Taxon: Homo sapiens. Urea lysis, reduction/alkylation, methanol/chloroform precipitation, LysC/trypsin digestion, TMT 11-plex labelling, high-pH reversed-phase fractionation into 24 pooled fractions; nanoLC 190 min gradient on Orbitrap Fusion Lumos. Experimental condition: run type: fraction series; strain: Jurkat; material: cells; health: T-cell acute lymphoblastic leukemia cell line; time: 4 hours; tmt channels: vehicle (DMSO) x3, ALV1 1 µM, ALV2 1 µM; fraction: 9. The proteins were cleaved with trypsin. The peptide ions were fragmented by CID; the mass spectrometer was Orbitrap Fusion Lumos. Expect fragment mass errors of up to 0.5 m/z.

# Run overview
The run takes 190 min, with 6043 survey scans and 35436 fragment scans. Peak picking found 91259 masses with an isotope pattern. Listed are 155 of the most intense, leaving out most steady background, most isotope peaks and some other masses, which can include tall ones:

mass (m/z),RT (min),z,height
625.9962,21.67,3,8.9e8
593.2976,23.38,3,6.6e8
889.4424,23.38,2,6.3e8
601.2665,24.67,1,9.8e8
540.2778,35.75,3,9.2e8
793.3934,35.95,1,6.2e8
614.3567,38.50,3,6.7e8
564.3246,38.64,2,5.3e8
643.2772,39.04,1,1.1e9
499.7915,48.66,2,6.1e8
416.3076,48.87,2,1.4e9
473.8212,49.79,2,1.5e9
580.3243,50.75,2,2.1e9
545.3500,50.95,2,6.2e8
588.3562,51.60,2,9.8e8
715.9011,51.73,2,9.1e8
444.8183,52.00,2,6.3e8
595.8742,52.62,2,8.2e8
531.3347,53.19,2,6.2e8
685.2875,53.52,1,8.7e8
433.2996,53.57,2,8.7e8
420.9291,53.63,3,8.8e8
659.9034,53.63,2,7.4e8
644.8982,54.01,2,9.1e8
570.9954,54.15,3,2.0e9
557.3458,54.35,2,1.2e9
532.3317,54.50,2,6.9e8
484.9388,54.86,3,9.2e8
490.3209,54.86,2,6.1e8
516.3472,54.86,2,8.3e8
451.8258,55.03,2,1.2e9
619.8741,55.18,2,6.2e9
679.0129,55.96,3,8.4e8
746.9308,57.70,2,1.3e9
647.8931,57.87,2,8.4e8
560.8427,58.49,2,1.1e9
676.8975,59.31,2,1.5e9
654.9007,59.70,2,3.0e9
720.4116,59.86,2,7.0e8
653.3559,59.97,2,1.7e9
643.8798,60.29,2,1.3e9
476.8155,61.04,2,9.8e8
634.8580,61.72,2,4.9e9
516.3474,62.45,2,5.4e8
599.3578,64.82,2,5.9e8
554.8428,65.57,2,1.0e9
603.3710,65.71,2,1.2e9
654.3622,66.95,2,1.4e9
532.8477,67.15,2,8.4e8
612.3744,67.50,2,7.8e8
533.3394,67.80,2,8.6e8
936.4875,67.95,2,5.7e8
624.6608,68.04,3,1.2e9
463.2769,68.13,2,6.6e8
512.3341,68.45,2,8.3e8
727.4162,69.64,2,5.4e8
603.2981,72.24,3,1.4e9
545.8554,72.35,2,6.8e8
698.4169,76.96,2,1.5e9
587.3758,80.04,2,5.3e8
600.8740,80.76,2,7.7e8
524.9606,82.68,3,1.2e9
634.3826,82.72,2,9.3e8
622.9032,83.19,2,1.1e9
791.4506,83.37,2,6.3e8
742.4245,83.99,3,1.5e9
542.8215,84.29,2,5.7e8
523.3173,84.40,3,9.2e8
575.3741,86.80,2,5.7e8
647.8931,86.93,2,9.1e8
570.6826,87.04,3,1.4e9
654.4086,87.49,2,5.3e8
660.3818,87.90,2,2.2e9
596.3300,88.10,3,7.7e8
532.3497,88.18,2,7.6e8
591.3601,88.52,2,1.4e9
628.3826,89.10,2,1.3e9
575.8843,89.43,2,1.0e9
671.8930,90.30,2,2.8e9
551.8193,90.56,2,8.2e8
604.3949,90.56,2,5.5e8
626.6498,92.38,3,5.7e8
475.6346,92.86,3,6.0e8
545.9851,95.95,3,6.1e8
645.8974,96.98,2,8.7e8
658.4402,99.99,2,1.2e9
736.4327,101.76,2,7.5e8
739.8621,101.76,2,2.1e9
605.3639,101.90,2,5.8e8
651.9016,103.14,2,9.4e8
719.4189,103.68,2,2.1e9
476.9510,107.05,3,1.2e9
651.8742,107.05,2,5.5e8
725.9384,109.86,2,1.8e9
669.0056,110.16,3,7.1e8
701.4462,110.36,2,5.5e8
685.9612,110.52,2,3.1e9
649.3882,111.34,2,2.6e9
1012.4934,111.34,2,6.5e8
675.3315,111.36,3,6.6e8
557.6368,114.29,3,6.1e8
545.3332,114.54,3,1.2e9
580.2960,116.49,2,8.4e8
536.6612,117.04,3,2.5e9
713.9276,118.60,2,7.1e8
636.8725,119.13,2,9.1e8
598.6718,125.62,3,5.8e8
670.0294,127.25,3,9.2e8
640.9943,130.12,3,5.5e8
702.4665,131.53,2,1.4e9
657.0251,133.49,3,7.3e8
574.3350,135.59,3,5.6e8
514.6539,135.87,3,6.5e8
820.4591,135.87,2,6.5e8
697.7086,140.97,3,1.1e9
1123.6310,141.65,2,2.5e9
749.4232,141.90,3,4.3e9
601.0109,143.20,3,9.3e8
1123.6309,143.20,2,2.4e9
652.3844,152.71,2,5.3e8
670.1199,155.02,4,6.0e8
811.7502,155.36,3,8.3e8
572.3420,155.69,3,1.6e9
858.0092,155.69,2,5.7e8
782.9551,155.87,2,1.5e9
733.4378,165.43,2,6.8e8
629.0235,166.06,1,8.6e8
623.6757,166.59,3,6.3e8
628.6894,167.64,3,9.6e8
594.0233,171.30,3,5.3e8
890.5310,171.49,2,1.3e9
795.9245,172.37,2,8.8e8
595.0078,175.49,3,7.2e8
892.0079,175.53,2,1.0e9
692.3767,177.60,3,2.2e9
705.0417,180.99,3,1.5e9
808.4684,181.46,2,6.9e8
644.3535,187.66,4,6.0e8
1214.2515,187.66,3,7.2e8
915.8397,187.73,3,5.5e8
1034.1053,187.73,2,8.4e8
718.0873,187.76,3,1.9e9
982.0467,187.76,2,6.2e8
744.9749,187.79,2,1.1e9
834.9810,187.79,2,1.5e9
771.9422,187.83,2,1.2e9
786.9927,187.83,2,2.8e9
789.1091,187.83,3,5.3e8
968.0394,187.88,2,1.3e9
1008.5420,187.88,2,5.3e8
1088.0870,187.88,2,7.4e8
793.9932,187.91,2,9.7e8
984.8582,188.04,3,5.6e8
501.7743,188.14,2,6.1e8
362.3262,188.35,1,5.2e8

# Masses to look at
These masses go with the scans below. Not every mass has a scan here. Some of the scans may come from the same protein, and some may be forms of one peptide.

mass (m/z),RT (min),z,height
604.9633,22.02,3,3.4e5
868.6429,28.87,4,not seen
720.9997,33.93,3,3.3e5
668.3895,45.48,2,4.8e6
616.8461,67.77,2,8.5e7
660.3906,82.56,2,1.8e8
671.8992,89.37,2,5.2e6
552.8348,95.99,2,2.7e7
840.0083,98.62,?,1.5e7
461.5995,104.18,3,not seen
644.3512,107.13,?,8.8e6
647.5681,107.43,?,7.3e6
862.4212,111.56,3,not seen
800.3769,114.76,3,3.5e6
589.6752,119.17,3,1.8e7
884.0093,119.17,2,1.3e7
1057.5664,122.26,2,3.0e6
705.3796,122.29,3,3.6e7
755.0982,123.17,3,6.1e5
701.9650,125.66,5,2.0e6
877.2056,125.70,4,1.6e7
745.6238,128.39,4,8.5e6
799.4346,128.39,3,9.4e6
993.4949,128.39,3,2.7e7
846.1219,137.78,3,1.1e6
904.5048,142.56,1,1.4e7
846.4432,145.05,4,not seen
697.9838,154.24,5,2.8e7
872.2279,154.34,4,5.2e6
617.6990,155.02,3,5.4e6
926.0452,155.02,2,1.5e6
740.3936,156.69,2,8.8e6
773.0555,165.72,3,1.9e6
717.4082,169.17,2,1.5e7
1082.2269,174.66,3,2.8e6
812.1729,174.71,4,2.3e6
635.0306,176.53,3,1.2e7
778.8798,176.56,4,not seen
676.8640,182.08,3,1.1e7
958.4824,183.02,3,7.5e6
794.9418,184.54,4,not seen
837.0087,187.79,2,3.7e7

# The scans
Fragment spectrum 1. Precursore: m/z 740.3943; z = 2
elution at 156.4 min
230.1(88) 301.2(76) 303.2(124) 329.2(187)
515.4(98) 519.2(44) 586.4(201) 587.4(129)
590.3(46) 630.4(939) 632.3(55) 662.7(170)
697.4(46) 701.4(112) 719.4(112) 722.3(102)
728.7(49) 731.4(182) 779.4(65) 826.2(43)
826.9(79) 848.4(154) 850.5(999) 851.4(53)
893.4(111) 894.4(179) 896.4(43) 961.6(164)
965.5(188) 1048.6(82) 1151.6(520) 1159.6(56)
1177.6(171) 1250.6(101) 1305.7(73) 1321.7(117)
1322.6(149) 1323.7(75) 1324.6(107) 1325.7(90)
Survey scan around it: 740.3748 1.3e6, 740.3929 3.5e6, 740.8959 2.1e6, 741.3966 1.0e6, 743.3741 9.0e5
Peptide call: (+229.16)-VWDAFLSEGAR (high)
Source protein: Carabin (TBC1D10C, Q8IV04)
Explained peaks: 301.2 a_1; 303.2 y_3; 329.2 b_1; 515.4 b_2; 519.2 y_5; 630.4 b_3; 632.3 y_6; 701.4 b_4; 731.4 precursor-H2O++; 779.4 y_7; 848.4 b_5; 850.5 y_8; 851.4 y_8 13C; 961.6 b_6; 965.5 y_9; 1048.6 b_7; 1151.6 y_10; 1159.6 b_8-H2O; 1177.6 b_8; 1305.7 b_10

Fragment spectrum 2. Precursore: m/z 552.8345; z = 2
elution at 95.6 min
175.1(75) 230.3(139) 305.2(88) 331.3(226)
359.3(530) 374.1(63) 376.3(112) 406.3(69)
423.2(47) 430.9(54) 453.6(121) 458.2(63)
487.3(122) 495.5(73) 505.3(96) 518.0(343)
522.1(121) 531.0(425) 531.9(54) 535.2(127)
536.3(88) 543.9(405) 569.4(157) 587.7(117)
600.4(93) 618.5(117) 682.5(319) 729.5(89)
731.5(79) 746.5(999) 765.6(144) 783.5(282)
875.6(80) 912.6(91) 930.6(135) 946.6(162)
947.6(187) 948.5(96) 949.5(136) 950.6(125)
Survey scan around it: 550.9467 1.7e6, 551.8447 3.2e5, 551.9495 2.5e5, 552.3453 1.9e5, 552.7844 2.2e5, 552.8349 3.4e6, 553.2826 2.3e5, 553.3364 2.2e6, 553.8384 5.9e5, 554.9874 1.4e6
Peptide call: (+229.16)-EPLLTFR (high)
Source protein: Rac GTPase-activating protein 1 (RACGAP1, Q9H0H5)
Explained peaks: 175.1 y_1; 305.2 y_2-NH3; 331.3 a_1; 359.3 b_1; 406.3 y_3-NH3; 423.2 y_3; 536.3 y_4; 543.9 precursor-H2O++; 569.4 b_3; 682.5 b_4; 729.5 y_6-NH3; 746.5 y_6; 765.6 b_5-H2O; 783.5 b_5; 912.6 b_6-H2O; 930.6 b_6

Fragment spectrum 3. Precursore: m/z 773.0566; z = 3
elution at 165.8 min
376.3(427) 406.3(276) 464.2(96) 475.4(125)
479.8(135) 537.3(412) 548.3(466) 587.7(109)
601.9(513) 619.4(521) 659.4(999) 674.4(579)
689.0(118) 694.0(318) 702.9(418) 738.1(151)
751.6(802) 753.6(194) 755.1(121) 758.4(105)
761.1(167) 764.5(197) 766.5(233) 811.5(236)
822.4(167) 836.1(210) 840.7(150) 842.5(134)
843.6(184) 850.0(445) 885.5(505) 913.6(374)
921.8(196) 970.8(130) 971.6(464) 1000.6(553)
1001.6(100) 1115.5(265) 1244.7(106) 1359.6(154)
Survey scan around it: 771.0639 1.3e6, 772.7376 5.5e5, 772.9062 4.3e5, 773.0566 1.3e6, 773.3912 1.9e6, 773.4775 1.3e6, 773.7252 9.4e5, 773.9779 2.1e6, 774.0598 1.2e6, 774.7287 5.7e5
Peptide call: (+229.16)-SFPLHFDEN(+0.98)SFFAGDK(+229.16) (high)
Source protein: ERO1-like protein alpha (ERO1A, Q96HE7)
Explained peaks: 376.3 y_1; 406.3 b_5++; 464.2 b_2; 479.8 b_6++; 537.3 b_7++; 548.3 y_3; 601.9 b_8++; 619.4 y_4; 659.4 b_9++; 674.4 b_4; 694.0 b_10-H2O++; 702.9 b_10++; 766.5 y_5; 811.5 b_5; 822.4 y_12++; 850.0 b_12++; 885.5 b_13++; 913.6 y_6; 971.6 b_15++; 1000.6 y_7; 1001.6 y_7 13C; 1115.5 y_8; 1244.7 y_9; 1359.6 y_10

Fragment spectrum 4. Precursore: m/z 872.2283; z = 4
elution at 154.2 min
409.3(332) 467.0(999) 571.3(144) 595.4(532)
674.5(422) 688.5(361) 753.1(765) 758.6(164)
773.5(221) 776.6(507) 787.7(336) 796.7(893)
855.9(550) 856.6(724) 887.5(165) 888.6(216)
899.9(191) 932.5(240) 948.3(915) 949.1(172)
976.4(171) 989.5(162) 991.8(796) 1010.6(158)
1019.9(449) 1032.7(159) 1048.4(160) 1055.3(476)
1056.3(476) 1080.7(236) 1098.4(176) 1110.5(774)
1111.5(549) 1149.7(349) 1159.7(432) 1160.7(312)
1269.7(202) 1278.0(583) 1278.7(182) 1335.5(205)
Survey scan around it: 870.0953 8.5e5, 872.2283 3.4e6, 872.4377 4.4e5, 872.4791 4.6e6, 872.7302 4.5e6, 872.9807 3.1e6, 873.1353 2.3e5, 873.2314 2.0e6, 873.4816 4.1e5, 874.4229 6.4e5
Peptide call: (+229.16)-DK(+229.16)DDQEWESPSPPK(+229.16)PTVFISGVIAR (high)
Source protein: Death-associated protein 1 (DAP, P51397)
Explained peaks: 409.3 b_3++; 467.0 b_4++; 571.3 y_14+++; 595.4 b_6++; 674.5 a_2; 688.5 b_7++; 753.1 b_8++; 776.6 b_14+++; 796.7 b_9++; 855.9 y_14++; 888.6 b_11++; 899.9 y_15++; 932.5 b_4; 948.3 y_16++; 976.4 b_13-H2O++; 991.8 y_17++; 1010.6 b_21+++; 1159.7 y_11; 1160.7 y_11 13C; 1278.0 y_21++; 1335.5 y_22++

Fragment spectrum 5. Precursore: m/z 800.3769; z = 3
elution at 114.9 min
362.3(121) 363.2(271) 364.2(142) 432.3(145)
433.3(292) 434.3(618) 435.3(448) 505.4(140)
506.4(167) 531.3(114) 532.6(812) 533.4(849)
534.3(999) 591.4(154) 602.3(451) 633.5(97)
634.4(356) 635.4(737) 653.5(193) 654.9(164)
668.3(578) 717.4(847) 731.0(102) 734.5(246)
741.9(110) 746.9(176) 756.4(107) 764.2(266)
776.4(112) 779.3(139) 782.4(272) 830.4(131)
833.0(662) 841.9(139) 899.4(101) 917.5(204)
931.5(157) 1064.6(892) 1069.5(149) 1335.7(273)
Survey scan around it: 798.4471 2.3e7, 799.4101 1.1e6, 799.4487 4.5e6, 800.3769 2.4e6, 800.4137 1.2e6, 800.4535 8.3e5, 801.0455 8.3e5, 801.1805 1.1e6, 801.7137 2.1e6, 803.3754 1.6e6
Peptide call: (+229.16)-SQASAENFPFC(+57.02)TIDPNESR (fairly high)
Source protein: Obg-like ATPase 1 (OLA1, Q9NTK5)
Explained peaks: 505.4 y_4; 602.3 y_5; 654.9 b_10++; 668.3 y_11++; 717.4 y_6; 741.9 y_12++; 776.4 b_12-H2O++; 830.4 y_7; 833.0 b_13-H2O++; 841.9 b_13++; 917.5 b_7; 931.5 y_8; 1064.6 b_8; 1069.5 b_17++; 1335.7 y_11

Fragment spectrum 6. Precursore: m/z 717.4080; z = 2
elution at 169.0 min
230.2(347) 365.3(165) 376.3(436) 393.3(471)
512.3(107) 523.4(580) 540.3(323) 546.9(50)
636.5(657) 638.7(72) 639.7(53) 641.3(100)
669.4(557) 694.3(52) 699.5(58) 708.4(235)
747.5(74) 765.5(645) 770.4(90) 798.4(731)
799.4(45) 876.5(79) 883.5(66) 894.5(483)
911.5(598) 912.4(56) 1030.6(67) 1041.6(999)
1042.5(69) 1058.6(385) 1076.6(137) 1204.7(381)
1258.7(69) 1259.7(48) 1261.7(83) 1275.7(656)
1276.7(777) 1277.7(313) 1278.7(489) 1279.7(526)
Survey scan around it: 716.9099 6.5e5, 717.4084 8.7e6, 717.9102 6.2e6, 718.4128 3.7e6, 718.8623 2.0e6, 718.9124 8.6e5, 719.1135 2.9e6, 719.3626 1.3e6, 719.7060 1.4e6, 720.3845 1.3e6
Peptide call: (+229.16)-YFEELFK(+229.16) (high)
Source protein: Kelch-like protein 11 (KLHL11, Q9NVR0)
Explained peaks: 365.3 a_1; 376.3 y_1; 393.3 b_1; 512.3 a_2; 523.4 y_2; 540.3 b_2; 636.5 y_3; 641.3 a_3; 669.4 b_3; 708.4 precursor-H2O++; 747.5 y_4-H2O; 765.5 y_4; 770.4 a_4; 798.4 b_4; 799.4 b_4 13C; 876.5 y_5-H2O; 883.5 a_5; 894.5 y_5; 911.5 b_5; 912.4 b_5 13C; 1030.6 a_6; 1041.6 y_6; 1042.5 y_6 13C; 1058.6 b_6

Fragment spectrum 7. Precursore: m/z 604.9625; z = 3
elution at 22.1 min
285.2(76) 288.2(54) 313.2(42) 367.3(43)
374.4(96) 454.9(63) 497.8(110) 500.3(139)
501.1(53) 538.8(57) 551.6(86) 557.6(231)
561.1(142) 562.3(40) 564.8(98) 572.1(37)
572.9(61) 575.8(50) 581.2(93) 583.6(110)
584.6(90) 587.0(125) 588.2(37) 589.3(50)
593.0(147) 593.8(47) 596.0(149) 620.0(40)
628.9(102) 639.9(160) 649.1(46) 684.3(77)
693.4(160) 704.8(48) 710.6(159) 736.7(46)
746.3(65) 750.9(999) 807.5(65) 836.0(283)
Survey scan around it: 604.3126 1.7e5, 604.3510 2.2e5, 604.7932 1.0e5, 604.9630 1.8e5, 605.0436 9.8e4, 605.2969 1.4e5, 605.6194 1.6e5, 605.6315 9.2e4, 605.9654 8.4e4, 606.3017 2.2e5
Peptide call: AAGIDEQENWHEGK(+229.16) (high)
Source protein: Cytosol aminopeptidase (LAP3, P28838)
Explained peaks: 313.2 b_4; 500.3 y_6++; 557.6 b_10++ or y_12+++; 562.3 y_3; 564.8 y_7++; 628.9 y_8++; 693.4 y_9++; 750.9 y_10++; 807.5 y_11++; 836.0 y_12++

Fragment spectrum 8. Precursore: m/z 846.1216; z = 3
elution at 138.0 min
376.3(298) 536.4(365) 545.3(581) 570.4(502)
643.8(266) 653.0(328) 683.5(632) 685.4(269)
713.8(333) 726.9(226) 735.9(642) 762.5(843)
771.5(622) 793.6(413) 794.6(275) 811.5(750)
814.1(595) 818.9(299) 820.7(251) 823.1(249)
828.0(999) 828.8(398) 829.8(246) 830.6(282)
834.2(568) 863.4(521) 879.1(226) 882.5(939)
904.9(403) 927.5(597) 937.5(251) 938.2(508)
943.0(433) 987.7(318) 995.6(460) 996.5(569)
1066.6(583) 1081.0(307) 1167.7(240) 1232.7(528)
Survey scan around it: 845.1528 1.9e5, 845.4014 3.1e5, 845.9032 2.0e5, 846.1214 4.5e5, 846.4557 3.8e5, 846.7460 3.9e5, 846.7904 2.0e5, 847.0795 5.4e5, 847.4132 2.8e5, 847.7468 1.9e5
Peptide call: (+229.16)-ISN(+0.98)TAISISDHTALAQFC(+57.02)K(+229.16) (fairly high)
Source protein: Trifunctional purine biosynthetic protein adenosine-3 (GART, P22102)
Explained peaks: 376.3 y_1; 536.4 y_2; 545.3 b_3; 653.0 y_9++; 683.5 y_3; 685.4 b_11++; 726.9 b_12-H2O++; 735.9 b_12++; 771.5 b_13++; 811.5 y_4; 818.9 b_14-H2O++; 828.0 b_14++; 830.6 b_6; 863.4 b_15++; 882.5 y_5; 927.5 b_16++; 995.6 y_6; 996.5 y_16++; 1066.6 y_7; 1081.0 b_18++; 1167.7 y_8; 1232.7 b_10

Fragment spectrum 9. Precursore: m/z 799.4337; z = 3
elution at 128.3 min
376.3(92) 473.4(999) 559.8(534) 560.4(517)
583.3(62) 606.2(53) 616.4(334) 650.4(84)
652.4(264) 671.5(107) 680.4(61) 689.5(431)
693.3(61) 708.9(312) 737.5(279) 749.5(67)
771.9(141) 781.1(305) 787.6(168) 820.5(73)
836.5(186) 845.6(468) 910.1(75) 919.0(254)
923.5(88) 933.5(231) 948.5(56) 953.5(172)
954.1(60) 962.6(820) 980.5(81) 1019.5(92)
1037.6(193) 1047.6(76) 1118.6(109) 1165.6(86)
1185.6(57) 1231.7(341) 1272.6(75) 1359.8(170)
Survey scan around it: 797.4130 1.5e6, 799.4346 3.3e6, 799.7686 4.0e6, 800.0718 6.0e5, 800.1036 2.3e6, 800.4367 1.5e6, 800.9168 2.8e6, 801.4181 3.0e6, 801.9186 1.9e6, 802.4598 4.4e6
Peptide call: (+229.16)-TYSAPAINAIQGGSFESPK(+229.16) (high)
Source protein: Oxysterol-binding protein-related protein 3 (OSBPL3, Q9H4L5)
Explained peaks: 376.3 y_1; 473.4 y_2; 559.8 b_9++; 560.4 y_3; 583.3 y_9++; 616.4 b_10++; 652.4 b_4; 671.5 y_4-H2O or b_11-H2O++; 680.4 b_11++; 689.5 y_4; 708.9 b_12++; 737.5 b_13++; 749.5 b_5; 771.9 b_14-H2O++; 781.1 b_14++; 820.5 b_6; 836.5 y_5; 845.6 b_15-H2O++; 910.1 b_16-H2O++; 919.0 b_16++; 923.5 y_6; 933.5 b_7; 953.5 b_17-H2O++; 962.6 b_17++; 980.5 y_7; 1019.5 y_8-H2O; 1037.6 y_8; 1047.6 b_8; 1118.6 b_9; 1165.6 y_9; 1231.7 b_10; 1359.8 b_11

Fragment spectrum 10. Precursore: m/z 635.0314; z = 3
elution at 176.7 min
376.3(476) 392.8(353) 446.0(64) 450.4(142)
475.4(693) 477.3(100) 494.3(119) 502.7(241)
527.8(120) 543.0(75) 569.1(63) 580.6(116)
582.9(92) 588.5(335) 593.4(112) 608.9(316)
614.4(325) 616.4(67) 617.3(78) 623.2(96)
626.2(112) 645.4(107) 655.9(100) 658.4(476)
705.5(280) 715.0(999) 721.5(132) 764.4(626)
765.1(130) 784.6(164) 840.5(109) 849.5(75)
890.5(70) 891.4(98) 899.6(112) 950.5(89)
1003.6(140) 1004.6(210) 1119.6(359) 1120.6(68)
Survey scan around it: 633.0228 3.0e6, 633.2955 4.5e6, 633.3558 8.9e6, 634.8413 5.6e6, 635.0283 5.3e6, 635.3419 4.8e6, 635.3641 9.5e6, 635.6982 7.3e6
Peptide call: (+229.16)-LLC(+57.02)C(+57.02)DIDPVLVK(+229.16) (high)
Source protein: RNA 5'-monophosphate methyltransferase (BCDIN3D, Q7Z5W3)
Explained peaks: 376.3 y_1; 392.8 y_5++; 450.4 y_6++; 475.4 y_2; 502.7 b_6++; 588.5 y_3; 608.9 b_8++; 616.4 b_3; 658.4 b_9++; 715.0 b_10++; 764.4 b_11++; 784.6 y_5; 891.4 b_5; 899.6 y_6; 1004.6 b_6; 1119.6 b_7; 1120.6 b_7 13C

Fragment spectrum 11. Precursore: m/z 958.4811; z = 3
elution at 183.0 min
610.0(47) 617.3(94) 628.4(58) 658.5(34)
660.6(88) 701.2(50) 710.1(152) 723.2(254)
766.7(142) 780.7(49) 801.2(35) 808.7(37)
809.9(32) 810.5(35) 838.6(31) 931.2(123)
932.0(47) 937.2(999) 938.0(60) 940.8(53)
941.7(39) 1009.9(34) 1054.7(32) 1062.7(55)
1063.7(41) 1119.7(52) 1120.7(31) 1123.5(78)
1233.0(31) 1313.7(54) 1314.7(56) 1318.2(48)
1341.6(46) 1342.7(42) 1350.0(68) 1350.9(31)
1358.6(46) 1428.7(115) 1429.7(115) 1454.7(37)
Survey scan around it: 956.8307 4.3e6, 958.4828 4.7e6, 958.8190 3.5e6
Peptide call: no confident match

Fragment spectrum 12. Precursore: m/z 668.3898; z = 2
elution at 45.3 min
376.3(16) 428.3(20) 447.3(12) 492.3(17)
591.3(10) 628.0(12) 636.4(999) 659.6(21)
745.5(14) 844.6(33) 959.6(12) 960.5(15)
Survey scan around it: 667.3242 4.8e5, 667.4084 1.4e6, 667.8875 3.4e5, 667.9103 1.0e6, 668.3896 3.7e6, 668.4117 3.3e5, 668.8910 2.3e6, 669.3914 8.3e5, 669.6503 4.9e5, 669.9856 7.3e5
Peptide call: (+229.16)-M(+15.99)DVANLAK(+229.16) (fairly high)
Source protein: Rac GTPase-activating protein 1 (RACGAP1, Q9H0H5)
Explained peaks: 376.3 y_1; 447.3 y_2; 492.3 b_2; 591.3 b_3; 659.6 precursor-H2O++; 844.6 y_6; 960.5 b_7

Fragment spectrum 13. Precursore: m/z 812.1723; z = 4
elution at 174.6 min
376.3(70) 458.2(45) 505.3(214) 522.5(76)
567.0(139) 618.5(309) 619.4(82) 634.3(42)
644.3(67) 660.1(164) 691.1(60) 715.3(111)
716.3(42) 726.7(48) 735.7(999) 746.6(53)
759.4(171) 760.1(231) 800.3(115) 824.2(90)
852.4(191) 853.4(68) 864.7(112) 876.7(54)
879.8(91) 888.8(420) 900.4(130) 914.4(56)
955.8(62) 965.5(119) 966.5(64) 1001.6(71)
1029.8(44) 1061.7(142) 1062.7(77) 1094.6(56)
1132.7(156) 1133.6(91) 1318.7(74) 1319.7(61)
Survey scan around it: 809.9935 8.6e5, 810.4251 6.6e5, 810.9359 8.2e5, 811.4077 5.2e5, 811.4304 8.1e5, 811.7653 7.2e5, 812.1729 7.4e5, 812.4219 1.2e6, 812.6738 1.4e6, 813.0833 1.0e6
Peptide call: (+229.16)-TSALSASTLAWQAEEPPEDDANIIEK(+229.16) isolated at M+1 (fairly high)
Source protein: Chromodomain-helicase-DNA-binding protein 6 (CHD6, Q8TD26)
Explained peaks: 376.3 y_1; 505.3 y_2; 567.0 b_10++; 618.5 y_3; 619.4 y_3 13C; 660.1 b_11++; 735.7 y_11++; 759.4 b_13++; 824.2 b_14++; 864.7 y_13++; 888.8 b_15++; 900.4 y_14++; 1061.7 b_9; 1062.7 b_9 13C; 1132.7 b_10; 1133.6 b_10 13C; 1318.7 b_11; 1319.7 b_11 13C

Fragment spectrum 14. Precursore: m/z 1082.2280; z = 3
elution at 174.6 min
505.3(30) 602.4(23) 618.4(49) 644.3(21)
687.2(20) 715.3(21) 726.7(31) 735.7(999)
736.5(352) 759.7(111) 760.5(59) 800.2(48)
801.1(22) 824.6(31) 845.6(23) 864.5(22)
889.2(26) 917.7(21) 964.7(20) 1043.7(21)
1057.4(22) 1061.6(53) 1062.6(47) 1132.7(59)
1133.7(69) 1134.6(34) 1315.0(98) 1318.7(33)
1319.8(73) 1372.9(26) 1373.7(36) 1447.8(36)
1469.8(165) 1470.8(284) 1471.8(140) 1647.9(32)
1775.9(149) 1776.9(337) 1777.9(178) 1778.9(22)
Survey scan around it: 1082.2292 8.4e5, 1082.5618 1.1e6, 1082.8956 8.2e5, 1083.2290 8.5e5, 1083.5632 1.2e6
Peptide call: (+229.16)-TSALSASTLAWQAEEPPEDDANIIEK(+229.16) (fairly high)
Source protein: Chromodomain-helicase-DNA-binding protein 6 (CHD6, Q8TD26)
Explained peaks: 505.3 y_2; 602.4 b_4; 618.4 y_3; 735.7 y_11++; 759.7 b_13++; 760.5 b_6; 845.6 y_5; 864.5 y_13++; 1043.7 b_9-H2O; 1061.6 b_9; 1132.7 b_10; 1318.7 b_11; 1372.9 y_10; 1469.8 y_11; 1775.9 b_15

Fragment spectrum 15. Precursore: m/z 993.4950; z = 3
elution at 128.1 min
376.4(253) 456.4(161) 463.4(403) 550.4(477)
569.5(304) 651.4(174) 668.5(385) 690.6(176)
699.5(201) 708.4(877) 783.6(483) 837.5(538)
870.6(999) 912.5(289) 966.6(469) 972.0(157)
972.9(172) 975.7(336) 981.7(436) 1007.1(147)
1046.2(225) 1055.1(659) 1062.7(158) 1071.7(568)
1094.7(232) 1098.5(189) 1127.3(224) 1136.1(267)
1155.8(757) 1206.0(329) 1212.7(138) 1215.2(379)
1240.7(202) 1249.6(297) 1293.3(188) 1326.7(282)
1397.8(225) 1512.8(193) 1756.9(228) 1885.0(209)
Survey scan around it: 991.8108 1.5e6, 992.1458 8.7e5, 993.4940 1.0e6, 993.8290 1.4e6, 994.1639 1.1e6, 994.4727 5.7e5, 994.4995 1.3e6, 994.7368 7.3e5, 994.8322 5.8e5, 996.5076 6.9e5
Peptide call: (+229.16)-ILLVDSPGMGNADDEQQEEGTSSK(+229.16) (high)
Source protein: General transcription factor 3C polypeptide 4 (GTF3C4, Q9UKN8)
Explained peaks: 376.4 y_1; 456.4 b_2; 463.4 y_2; 550.4 y_3; 569.5 b_3; 651.4 y_4; 668.5 b_4; 690.6 b_12-H2O++; 699.5 b_12++; 708.4 y_5; 783.6 b_5; 837.5 y_6; 870.6 b_6; 912.5 y_15++; 966.6 y_7; 1046.2 y_18-H2O++; 1055.1 y_18++; 1062.7 b_18-H2O++; 1071.7 b_18++; 1094.7 y_8; 1098.5 y_19++; 1127.3 b_19-H2O++; 1136.1 b_19++; 1155.8 b_9; 1206.0 y_21++ or b_21-H2O++; 1212.7 b_10; 1215.2 b_21++; 1249.6 b_22-H2O++; 1293.3 b_23-H2O++; 1326.7 b_11; 1397.8 b_12; 1512.8 b_13; 1756.9 b_15; 1885.0 b_16

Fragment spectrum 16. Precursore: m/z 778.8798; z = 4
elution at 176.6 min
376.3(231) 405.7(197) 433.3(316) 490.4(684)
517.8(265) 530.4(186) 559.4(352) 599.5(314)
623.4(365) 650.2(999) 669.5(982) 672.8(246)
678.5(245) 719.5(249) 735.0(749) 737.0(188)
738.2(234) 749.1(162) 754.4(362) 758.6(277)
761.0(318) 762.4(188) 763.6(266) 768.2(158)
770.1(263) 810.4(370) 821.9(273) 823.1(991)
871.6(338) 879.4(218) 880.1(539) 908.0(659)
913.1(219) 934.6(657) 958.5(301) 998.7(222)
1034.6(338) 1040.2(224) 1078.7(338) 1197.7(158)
Peptide call: (+229.16)-ELASAGLYYTGIGDQVQC(+57.02)FC(+57.02)C(+57.02)GGK(+229.16) (high)
Source protein: E3 ubiquitin-protein ligase XIAP (XIAP, P98170)
Explained peaks: 376.3 y_1; 405.7 y_5++; 433.3 y_2; 490.4 y_3; 517.8 b_8++; 559.4 y_7++; 623.4 y_8++; 672.8 y_9++; 678.5 b_11++; 735.0 b_12++; 737.0 y_10++; 754.4 b_13-H2O++; 758.6 b_6; 763.6 b_13++; 810.4 y_5; 823.1 y_12++; 871.6 b_7; 879.4 y_13++; 908.0 y_14++; 934.6 b_16++; 958.5 y_15++; 998.7 b_17++; 1034.6 b_8; 1040.2 y_16++; 1078.7 b_18++; 1197.7 b_9

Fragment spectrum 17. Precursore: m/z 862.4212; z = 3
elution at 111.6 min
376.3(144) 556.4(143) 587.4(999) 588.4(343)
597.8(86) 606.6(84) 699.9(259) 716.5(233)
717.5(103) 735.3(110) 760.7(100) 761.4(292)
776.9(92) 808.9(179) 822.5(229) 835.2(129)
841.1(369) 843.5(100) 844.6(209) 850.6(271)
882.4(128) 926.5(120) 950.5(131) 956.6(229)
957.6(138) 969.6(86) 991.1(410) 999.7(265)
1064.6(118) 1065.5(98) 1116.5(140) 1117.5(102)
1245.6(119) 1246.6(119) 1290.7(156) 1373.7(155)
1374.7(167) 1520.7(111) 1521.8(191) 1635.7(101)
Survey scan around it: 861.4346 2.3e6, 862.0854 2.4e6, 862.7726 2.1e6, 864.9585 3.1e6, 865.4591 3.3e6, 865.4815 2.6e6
Peptide call: unassigned

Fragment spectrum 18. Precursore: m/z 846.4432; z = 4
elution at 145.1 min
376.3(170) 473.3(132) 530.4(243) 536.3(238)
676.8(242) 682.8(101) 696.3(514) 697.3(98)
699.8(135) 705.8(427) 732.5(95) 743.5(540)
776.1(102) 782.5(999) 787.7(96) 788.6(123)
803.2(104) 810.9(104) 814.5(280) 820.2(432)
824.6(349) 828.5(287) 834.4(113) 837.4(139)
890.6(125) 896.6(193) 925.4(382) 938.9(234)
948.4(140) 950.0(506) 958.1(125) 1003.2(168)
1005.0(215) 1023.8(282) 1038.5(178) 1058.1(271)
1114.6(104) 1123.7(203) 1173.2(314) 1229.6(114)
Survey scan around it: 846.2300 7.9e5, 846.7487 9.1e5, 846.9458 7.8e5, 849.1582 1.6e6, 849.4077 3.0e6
Peptide call: (+229.16)-HEILQSHGQDAELSGTLSLVLTQC(+57.02)C(+57.02)K(+229.16) (fairly high)
Source protein: E3 ubiquitin-protein transferase RMND5A (RMND5A, Q9H871)
Explained peaks: 376.3 y_1; 536.3 y_2; 682.8 b_17+++; 696.3 y_3; 697.3 y_3 13C; 782.5 b_20+++; 820.2 b_21+++; 824.6 y_4; 925.4 y_5; 950.0 b_24+++; 958.1 b_16-H2O++; 1005.0 y_16++; 1023.8 b_17++; 1038.5 y_6; 1058.1 b_18-H2O++; 1114.6 b_19-H2O++ or b_8-NH3; 1123.7 b_19++; 1173.2 b_20++; 1229.6 b_21++

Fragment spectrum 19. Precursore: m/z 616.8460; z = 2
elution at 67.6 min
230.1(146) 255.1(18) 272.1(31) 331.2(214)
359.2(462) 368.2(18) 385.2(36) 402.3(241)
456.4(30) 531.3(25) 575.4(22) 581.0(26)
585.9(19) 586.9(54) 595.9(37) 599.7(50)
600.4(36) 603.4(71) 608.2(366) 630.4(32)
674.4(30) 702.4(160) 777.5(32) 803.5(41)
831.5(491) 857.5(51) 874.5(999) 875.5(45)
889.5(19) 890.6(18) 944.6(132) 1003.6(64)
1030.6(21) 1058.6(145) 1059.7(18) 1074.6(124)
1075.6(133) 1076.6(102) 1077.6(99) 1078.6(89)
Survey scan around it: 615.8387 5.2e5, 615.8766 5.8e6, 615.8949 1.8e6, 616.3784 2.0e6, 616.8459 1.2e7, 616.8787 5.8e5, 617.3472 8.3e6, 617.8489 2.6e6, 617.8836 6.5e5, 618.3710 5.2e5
Peptide call: (+229.16)-EPFVELNR (high)
Source protein: E3 ubiquitin-protein transferase RMND5A (RMND5A, Q9H871)
Explained peaks: 272.1 y_2-NH3; 331.2 a_1; 359.2 b_1; 385.2 y_3-NH3; 402.3 y_3; 456.4 b_2; 531.3 y_4; 575.4 a_3; 603.4 b_3; 608.2 precursor-H2O++; 630.4 y_5; 674.4 a_4; 702.4 b_4; 777.5 y_6; 803.5 a_5; 831.5 b_5; 857.5 y_7-NH3; 874.5 y_7; 875.5 y_7 13C; 944.6 b_6; 1030.6 a_7; 1058.6 b_7; 1059.7 b_7 13C

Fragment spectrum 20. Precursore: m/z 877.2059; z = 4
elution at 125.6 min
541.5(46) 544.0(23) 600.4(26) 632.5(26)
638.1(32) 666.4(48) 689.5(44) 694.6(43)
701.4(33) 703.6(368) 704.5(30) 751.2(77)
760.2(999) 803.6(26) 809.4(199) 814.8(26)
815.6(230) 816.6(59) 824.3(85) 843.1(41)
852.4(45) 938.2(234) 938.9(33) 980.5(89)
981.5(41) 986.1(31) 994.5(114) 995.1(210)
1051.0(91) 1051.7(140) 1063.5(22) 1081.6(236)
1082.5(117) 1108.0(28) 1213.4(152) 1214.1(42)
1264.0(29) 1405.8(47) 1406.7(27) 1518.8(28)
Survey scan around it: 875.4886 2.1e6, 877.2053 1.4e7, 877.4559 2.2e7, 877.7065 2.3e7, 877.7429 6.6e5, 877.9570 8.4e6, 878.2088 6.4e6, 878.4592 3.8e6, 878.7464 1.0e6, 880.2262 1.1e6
Peptide call: (+229.16)-DTGEGYQTPNIILDIQPGGNHVIEDSHK(+229.16) (fairly high)
Source protein: Prolyl endopeptidase-like (PREPL, Q4J6C6)
Explained peaks: 600.4 y_3; 632.5 b_4; 689.5 b_5; 703.6 b_11++; 760.2 y_12++ or b_12++; 809.4 y_20+++; 824.3 y_13++; 852.4 b_6; 938.2 y_15++; 980.5 b_7; 981.5 b_7 13C; 994.5 b_16++ or y_16++; 1051.0 y_17++; 1063.5 b_8-H2O; 1081.6 b_8; 1082.5 b_8 13C; 1213.4 y_20++; 1264.0 y_21++; 1405.8 b_11; 1406.7 b_11 13C

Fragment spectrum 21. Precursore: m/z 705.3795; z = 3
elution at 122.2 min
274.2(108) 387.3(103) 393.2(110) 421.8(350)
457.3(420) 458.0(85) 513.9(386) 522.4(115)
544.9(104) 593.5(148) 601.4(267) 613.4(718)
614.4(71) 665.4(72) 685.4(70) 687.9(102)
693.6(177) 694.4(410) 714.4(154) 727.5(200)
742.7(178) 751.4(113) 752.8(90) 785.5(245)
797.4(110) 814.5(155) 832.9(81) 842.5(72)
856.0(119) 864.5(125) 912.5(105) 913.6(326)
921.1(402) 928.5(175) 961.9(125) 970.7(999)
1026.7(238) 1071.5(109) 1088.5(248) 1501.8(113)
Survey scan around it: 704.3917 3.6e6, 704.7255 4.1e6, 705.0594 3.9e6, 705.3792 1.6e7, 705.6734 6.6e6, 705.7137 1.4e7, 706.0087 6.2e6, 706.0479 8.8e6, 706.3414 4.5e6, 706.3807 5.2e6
Peptide call: (+229.16)-SAGGVLAGALC(+57.02)NSNPELVR (high)
Source protein: Prolyl endopeptidase-like (PREPL, Q4J6C6)
Explained peaks: 274.2 y_2; 387.3 y_3; 421.8 b_8++; 457.3 b_9++; 513.9 b_10++; 544.9 y_9++; 601.4 b_5 or y_10++; 613.4 y_5; 614.4 y_5 13C; 665.4 y_12++; 685.4 b_13-H2O++; 694.4 b_13++; 714.4 b_6; 727.5 y_6; 742.7 b_14-H2O++; 751.4 b_14++; 785.5 b_7; 797.4 y_7-NH3; 814.5 y_7; 842.5 b_8; 913.6 b_9; 921.1 b_17++; 928.5 y_8; 970.7 b_18++; 1026.7 b_10; 1071.5 y_9-NH3; 1088.5 y_9; 1501.8 b_14

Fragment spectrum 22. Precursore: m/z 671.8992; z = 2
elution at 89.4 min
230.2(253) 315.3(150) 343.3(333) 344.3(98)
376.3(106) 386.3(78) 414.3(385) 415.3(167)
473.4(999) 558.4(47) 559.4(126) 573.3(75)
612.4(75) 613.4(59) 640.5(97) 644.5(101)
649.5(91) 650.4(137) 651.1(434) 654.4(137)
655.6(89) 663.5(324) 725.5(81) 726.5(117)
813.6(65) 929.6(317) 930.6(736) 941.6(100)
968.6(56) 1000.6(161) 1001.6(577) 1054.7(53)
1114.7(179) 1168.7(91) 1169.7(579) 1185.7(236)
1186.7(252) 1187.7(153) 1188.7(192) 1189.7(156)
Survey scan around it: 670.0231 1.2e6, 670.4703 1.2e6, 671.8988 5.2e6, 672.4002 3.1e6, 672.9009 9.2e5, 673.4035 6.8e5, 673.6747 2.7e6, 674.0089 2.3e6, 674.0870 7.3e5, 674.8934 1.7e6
Peptide call: (+229.16)-LAPTLSQLDR (high)
Source protein: Activating signal cointegrator 1 complex subunit 2 (ASCC2, Q9H1I8)
Explained peaks: 315.3 a_1; 343.3 b_1; 414.3 b_2; 612.4 b_4; 725.5 b_5; 929.6 y_8; 1000.6 y_9; 1168.7 b_9

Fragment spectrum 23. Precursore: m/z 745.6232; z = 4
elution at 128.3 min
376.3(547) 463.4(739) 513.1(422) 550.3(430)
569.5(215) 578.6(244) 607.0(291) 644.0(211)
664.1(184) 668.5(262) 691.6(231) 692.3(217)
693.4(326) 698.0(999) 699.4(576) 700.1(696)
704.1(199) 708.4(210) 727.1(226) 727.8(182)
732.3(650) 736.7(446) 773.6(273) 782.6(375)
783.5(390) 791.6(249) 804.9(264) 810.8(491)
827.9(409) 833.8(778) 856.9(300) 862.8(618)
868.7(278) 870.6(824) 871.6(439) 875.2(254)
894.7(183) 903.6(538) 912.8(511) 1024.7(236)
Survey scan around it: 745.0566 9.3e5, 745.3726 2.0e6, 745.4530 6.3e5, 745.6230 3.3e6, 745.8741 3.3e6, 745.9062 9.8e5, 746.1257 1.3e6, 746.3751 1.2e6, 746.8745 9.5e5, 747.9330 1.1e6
Peptide call: (+229.16)-ILLVDSPGMGNADDEQQEEGTSSK(+229.16) isolated at M+1 (fairly high)
Source protein: General transcription factor 3C polypeptide 4 (GTF3C4, Q9UKN8)
Explained peaks: 376.3 y_1; 463.4 y_2; 550.3 y_3; 569.5 b_3; 578.6 b_9++; 607.0 b_10++; 664.1 b_11++; 668.5 b_4; 699.4 b_12++; 708.4 y_5; 783.5 b_5; 791.6 y_12++; 870.6 b_6; 871.6 b_6 13C; 912.8 y_15++; 1024.7 b_8

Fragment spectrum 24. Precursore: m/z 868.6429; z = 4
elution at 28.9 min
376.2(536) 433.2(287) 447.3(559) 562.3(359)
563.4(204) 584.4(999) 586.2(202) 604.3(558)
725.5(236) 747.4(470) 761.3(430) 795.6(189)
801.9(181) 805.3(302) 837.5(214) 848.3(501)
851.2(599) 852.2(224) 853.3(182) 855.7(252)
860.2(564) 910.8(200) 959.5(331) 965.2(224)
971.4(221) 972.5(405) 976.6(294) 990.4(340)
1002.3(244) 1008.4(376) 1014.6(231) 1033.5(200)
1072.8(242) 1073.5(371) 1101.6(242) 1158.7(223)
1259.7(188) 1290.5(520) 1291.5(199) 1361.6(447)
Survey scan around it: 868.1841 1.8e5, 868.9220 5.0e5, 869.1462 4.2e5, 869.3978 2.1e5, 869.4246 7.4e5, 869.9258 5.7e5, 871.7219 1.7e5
Peptide call: unknown

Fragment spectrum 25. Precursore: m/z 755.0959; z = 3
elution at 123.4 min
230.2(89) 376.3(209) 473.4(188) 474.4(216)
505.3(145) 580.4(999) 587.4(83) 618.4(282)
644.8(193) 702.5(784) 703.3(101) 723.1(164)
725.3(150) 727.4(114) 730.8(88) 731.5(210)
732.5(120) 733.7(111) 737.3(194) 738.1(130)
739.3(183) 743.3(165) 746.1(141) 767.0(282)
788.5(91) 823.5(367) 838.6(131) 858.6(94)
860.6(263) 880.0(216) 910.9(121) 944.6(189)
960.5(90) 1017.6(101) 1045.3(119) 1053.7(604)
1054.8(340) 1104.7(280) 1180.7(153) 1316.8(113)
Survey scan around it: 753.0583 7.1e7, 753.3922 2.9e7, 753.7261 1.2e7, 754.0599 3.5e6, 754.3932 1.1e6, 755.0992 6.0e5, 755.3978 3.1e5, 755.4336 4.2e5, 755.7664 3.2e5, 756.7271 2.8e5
Peptide call: (+229.16)-NVK(+229.16)FPDEDEILEK(+229.16) (high)
Source protein: Eukaryotic translation initiation factor 2 subunit 2 (EIF2S2, P20042)
Explained peaks: 376.3 y_1; 474.4 b_4++; 505.3 y_2; 580.4 b_6++; 618.4 y_3; 644.8 b_7++; 702.5 b_8++; 731.5 y_4; 767.0 b_9++; 823.5 b_10++; 860.6 y_5; 880.0 b_11++; 910.9 y_11++; 944.6 b_12++; 960.5 y_12++; 1104.7 y_7; 1316.8 y_9

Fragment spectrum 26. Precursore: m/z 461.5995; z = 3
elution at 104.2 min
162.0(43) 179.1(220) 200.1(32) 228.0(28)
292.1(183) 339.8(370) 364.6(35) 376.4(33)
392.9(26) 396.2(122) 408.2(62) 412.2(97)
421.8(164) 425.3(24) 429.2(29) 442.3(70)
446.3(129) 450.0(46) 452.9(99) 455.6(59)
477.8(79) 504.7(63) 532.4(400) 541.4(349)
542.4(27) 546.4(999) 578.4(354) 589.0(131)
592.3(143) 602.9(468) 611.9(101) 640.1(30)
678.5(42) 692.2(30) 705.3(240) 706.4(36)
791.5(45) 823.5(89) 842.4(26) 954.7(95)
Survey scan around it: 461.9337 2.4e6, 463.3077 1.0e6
Peptide call: (+229.16)-LVVHLYHLC(+57.02) (high)
Source protein: Nucleolar protein 14 (NOP14, P78316)
Explained peaks: 179.1 y_1; 292.1 y_2; 339.8 b_4++; 396.2 b_5++; 412.2 y_3-NH3; 421.8 y_6++; 429.2 y_3; 442.3 b_2; 455.6 precursor-H2O+++; 477.8 b_6++; 541.4 b_3; 542.4 b_3 13C; 546.4 b_7++; 592.3 y_4; 602.9 b_8++; 678.5 b_4; 705.3 y_5; 706.4 y_5 13C; 791.5 b_5; 842.4 y_6; 954.7 b_6

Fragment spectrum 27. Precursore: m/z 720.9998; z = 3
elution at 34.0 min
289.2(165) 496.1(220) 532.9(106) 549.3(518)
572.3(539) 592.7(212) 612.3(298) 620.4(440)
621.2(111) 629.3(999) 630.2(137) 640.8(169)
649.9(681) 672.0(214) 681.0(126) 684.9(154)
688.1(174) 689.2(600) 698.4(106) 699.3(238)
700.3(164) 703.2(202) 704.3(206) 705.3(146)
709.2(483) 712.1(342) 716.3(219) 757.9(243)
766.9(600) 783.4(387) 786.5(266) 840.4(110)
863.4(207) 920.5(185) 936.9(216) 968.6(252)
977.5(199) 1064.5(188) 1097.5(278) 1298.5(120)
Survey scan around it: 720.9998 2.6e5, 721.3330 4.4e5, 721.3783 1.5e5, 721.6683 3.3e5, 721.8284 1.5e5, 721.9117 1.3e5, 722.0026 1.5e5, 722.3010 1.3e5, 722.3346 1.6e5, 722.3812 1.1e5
Peptide call: (+229.16)-SM(+15.99)GVYGQESGGFSGPGENR (high)
Source protein: RNA-binding protein EWS (EWSR1, Q01844)
Explained peaks: 289.2 y_2; 532.9 y_11++; 549.3 b_8++; 572.3 y_5; 592.7 b_9++; 612.3 y_6-NH3 or b_10-H2O++; 620.4 b_4; 621.2 b_4 13C; 629.3 y_6; 630.2 y_6 13C; 640.8 b_11-H2O++; 649.9 b_11++; 681.0 y_14-H2O++; 698.4 y_7-H2O; 699.3 y_7-NH3; 716.3 y_7; 757.9 b_13-H2O++; 766.9 b_13++; 783.4 b_5; 786.5 b_14-H2O++; 840.4 b_6; 863.4 y_8; 920.5 y_9; 936.9 b_17++; 968.6 b_7; 977.5 y_10; 1064.5 y_11; 1097.5 b_8; 1298.5 b_11

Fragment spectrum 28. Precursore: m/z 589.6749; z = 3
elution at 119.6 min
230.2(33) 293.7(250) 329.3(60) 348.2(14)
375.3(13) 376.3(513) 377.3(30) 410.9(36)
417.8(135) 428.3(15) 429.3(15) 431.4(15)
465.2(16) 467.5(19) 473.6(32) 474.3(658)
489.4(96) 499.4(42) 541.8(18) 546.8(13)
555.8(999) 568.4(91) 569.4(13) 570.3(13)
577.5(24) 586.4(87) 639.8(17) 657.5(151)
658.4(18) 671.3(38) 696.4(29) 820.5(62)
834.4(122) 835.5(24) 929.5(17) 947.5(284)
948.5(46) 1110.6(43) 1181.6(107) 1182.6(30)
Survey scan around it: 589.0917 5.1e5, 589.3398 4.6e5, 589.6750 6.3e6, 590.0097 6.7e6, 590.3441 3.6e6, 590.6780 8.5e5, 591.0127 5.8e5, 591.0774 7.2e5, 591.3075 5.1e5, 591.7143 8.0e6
Peptide call: (+229.16)-TNPEYIYAPLK(+229.16) (high)
Source protein: NF-kappa-B-repressing factor (NKRF, O15226)
Explained peaks: 293.7 y_3++; 329.3 y_4++; 376.3 y_1; 377.3 y_1 13C; 410.9 y_5++; 417.8 b_5++; 474.3 b_6++; 489.4 y_2; 555.8 b_7++; 568.4 y_3-H2O; 569.4 y_3-H2O 13C; 586.4 y_3; 657.5 y_4; 658.4 y_4 13C; 671.3 b_4; 696.4 b_10++; 820.5 y_5; 834.4 b_5; 835.5 b_5 13C; 947.5 b_6; 948.5 b_6 13C; 1110.6 b_7; 1181.6 b_8; 1182.6 b_8 13C

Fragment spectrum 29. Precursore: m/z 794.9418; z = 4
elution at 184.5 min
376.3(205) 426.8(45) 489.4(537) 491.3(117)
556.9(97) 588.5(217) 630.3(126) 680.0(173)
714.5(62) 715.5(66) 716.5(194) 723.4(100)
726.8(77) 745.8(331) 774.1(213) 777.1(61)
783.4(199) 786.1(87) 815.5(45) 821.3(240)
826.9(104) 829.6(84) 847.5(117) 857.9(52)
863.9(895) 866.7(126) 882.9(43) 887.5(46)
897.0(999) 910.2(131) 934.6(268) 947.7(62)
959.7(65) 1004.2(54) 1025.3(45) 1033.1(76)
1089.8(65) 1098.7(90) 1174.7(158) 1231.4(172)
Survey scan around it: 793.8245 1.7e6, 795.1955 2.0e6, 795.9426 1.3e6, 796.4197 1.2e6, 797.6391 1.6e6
Peptide call: (+229.16)-QFPLHEMFVSPQGHGQQGLLQVLK(+229.16) (high)
Source protein: Carabin (TBC1D10C, Q8IV04)
Explained peaks: 376.3 y_1; 426.8 b_5++; 489.4 y_2; 491.3 b_6++; 556.9 b_7++; 588.5 y_3; 630.3 b_8++; 680.0 b_9++; 715.5 b_4; 716.5 y_4; 723.4 b_10++; 745.8 b_18+++; 783.4 b_19+++; 821.3 b_20+++; 826.9 b_12-H2O++; 829.6 y_5; 863.9 b_21+++; 866.7 y_14++; 897.0 b_22+++; 910.2 y_15++; 934.6 b_23+++ or y_23-H2O+++; 959.7 y_16++; 1033.1 y_17++; 1098.7 y_18++; 1174.7 b_19++; 1231.4 b_20++

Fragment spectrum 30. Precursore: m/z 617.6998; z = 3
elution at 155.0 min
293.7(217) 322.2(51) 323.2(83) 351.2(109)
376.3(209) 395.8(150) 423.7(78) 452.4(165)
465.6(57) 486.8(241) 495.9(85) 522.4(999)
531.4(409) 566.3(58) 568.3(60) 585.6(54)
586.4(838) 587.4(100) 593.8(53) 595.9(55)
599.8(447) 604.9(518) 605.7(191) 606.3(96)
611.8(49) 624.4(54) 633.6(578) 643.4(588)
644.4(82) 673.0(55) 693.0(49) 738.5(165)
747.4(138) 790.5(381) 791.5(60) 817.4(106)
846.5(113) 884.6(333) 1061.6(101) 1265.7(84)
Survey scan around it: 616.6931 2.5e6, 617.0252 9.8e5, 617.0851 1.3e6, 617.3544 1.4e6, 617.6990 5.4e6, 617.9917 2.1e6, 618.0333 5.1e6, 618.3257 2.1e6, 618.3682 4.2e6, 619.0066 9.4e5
Peptide call: (+229.16)-M(+15.99)SGLIVGSAFGPIK(+229.16) (fairly high)
Source protein: General transcription factor 3C polypeptide 4 (GTF3C4, Q9UKN8)
Explained peaks: 293.7 y_3++; 322.2 y_4++; 376.3 y_1; 395.8 y_5++; 452.4 b_7++; 486.8 b_8-H2O++; 495.9 b_8++; 522.4 b_9-H2O++; 531.4 b_9++; 568.3 y_3-H2O; 586.4 y_3; 587.4 y_3 13C; 595.9 b_10-H2O++; 604.9 b_10++; 606.3 a_4; 611.8 precursor-H2O+++; 624.4 b_11-H2O++; 633.6 b_11++; 643.4 y_4; 644.4 y_4 13C; 673.0 b_12-H2O++; 747.4 b_5; 790.5 y_5; 791.5 y_5 13C; 846.5 b_6; 1061.6 b_9; 1265.7 b_11

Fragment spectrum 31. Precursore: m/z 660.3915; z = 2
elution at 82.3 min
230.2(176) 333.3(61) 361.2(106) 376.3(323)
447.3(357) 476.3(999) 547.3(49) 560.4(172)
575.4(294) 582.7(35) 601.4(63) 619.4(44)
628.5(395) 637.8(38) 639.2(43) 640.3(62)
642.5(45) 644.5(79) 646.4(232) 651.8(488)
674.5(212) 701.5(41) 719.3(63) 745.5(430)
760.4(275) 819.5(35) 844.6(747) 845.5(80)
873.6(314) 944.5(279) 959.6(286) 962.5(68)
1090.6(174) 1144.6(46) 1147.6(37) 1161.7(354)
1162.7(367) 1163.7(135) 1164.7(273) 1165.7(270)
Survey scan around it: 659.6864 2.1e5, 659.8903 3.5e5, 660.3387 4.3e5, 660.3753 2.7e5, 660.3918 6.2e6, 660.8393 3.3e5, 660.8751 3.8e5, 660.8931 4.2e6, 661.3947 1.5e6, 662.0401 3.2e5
Compared with scan 12, the neutral mass is about 16.00 Da lighter. The peaks in common include that scan's y_1, y_2 and y_6. Shifted by that mass: that scan's b_2 to 476.3, b_3 to 575.4, b_7 to 944.5.
Peptide call: (+229.16)-MDVANLAK(+229.16) (high)
Source protein: Rac GTPase-activating protein 1 (RACGAP1, Q9H0H5)
Explained peaks: 333.3 a_1; 361.2 b_1; 376.3 y_1; 447.3 y_2; 476.3 b_2; 547.3 a_3; 560.4 y_3; 575.4 b_3; 628.5 b_4-H2O; 646.4 b_4; 651.8 precursor-H2O++; 674.5 y_4; 745.5 y_5; 760.4 b_5; 844.6 y_6; 845.5 y_6 13C; 873.6 b_6; 944.5 b_7; 959.6 y_7

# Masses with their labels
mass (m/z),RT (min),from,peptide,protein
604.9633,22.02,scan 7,AAGIDEQENWHEGK(+229.16),LAP3
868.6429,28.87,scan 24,unassigned,-
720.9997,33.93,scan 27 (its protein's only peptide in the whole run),(+229.16)-SM(+15.99)GVYGQESGGFSGPGENR,EWSR1 (rests on one peptide)
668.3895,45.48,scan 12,(+229.16)-M(+15.99)DVANLAK(+229.16),RACGAP1
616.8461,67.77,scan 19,(+229.16)-EPFVELNR,RMND5A
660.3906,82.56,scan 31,(+229.16)-MDVANLAK(+229.16),RACGAP1
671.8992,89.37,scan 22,(+229.16)-LAPTLSQLDR,ASCC2
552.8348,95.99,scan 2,(+229.16)-EPLLTFR,RACGAP1
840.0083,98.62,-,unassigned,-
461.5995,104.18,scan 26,(+229.16)-LVVHLYHLC(+57.02),NOP14
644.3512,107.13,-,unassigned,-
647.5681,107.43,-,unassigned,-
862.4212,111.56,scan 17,unassigned,-
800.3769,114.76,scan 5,(+229.16)-SQASAENFPFC(+57.02)TIDPNESR,OLA1
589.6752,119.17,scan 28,(+229.16)-TNPEYIYAPLK(+229.16),NKRF
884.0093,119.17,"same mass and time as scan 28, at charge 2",(+229.16)-TNPEYIYAPLK(+229.16),NKRF
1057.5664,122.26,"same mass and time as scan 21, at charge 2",(+229.16)-SAGGVLAGALC(+57.02)NSNPELVR,PREPL
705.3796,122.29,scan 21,(+229.16)-SAGGVLAGALC(+57.02)NSNPELVR,PREPL
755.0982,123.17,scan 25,(+229.16)-NVK(+229.16)FPDEDEILEK(+229.16),EIF2S2
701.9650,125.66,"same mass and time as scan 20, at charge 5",(+229.16)-DTGEGYQTPNIILDIQPGGNHVIEDSHK(+229.16),PREPL
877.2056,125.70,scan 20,(+229.16)-DTGEGYQTPNIILDIQPGGNHVIEDSHK(+229.16),PREPL
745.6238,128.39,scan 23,(+229.16)-ILLVDSPGMGNADDEQQEEGTSSK(+229.16) isolated at M+1,GTF3C4
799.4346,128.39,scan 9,(+229.16)-TYSAPAINAIQGGSFESPK(+229.16),OSBPL3
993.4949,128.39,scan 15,(+229.16)-ILLVDSPGMGNADDEQQEEGTSSK(+229.16),GTF3C4
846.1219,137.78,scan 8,(+229.16)-ISN(+0.98)TAISISDHTALAQFC(+57.02)K(+229.16),GART
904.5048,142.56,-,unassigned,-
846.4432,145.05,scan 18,(+229.16)-HEILQSHGQDAELSGTLSLVLTQC(+57.02)C(+57.02)K(+229.16),RMND5A
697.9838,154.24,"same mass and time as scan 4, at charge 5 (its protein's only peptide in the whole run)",(+229.16)-DK(+229.16)DDQEWESPSPPK(+229.16)PTVFISGVIAR,DAP (rests on one peptide)
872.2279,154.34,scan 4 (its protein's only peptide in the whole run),(+229.16)-DK(+229.16)DDQEWESPSPPK(+229.16)PTVFISGVIAR,DAP (rests on one peptide)
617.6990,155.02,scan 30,(+229.16)-M(+15.99)SGLIVGSAFGPIK(+229.16),GTF3C4
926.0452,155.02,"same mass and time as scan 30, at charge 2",(+229.16)-M(+15.99)SGLIVGSAFGPIK(+229.16),GTF3C4
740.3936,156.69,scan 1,(+229.16)-VWDAFLSEGAR,TBC1D10C
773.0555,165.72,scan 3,(+229.16)-SFPLHFDEN(+0.98)SFFAGDK(+229.16),ERO1A
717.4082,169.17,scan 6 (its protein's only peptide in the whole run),(+229.16)-YFEELFK(+229.16),KLHL11 (rests on one peptide)
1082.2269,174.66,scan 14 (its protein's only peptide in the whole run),(+229.16)-TSALSASTLAWQAEEPPEDDANIIEK(+229.16),CHD6 (rests on one peptide)
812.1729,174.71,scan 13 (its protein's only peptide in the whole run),(+229.16)-TSALSASTLAWQAEEPPEDDANIIEK(+229.16) isolated at M+1,CHD6 (rests on one peptide)
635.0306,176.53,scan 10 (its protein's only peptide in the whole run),(+229.16)-LLC(+57.02)C(+57.02)DIDPVLVK(+229.16),BCDIN3D (rests on one peptide)
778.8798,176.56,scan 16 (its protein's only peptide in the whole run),(+229.16)-ELASAGLYYTGIGDQVQC(+57.02)FC(+57.02)C(+57.02)GGK(+229.16),XIAP (rests on one peptide)
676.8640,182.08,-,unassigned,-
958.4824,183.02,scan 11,unassigned,-
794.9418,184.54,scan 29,(+229.16)-QFPLHEMFVSPQGHGQQGLLQVLK(+229.16),TBC1D10C
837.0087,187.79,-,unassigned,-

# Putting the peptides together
- Scans 1 and 29: 2 peptides of Carabin (TBC1D10C, Q8IV04). These scans cover residues 142-165 and 272-282 of its 446 residues.
- Scans 2, 12 and 31: 2 peptides of Rac GTPase-activating protein 1 (RACGAP1, Q9H0H5). These scans cover residues 431-437 and 491-498 of its 632 residues.
- Scans 15, 23 and 30: 2 peptides of General transcription factor 3C polypeptide 4 (GTF3C4, Q9UKN8). These scans cover residues 328-341 and 606-629 of its 822 residues.
- Scans 18 and 19: 2 peptides of E3 ubiquitin-protein transferase RMND5A (RMND5A, Q9H871). These scans cover residues 41-66 and 152-159 of its 391 residues.
- Scans 20 and 21: 2 peptides of Prolyl endopeptidase-like (PREPL, Q4J6C6). These scans cover residues 559-577 and 670-697 of its 727 residues.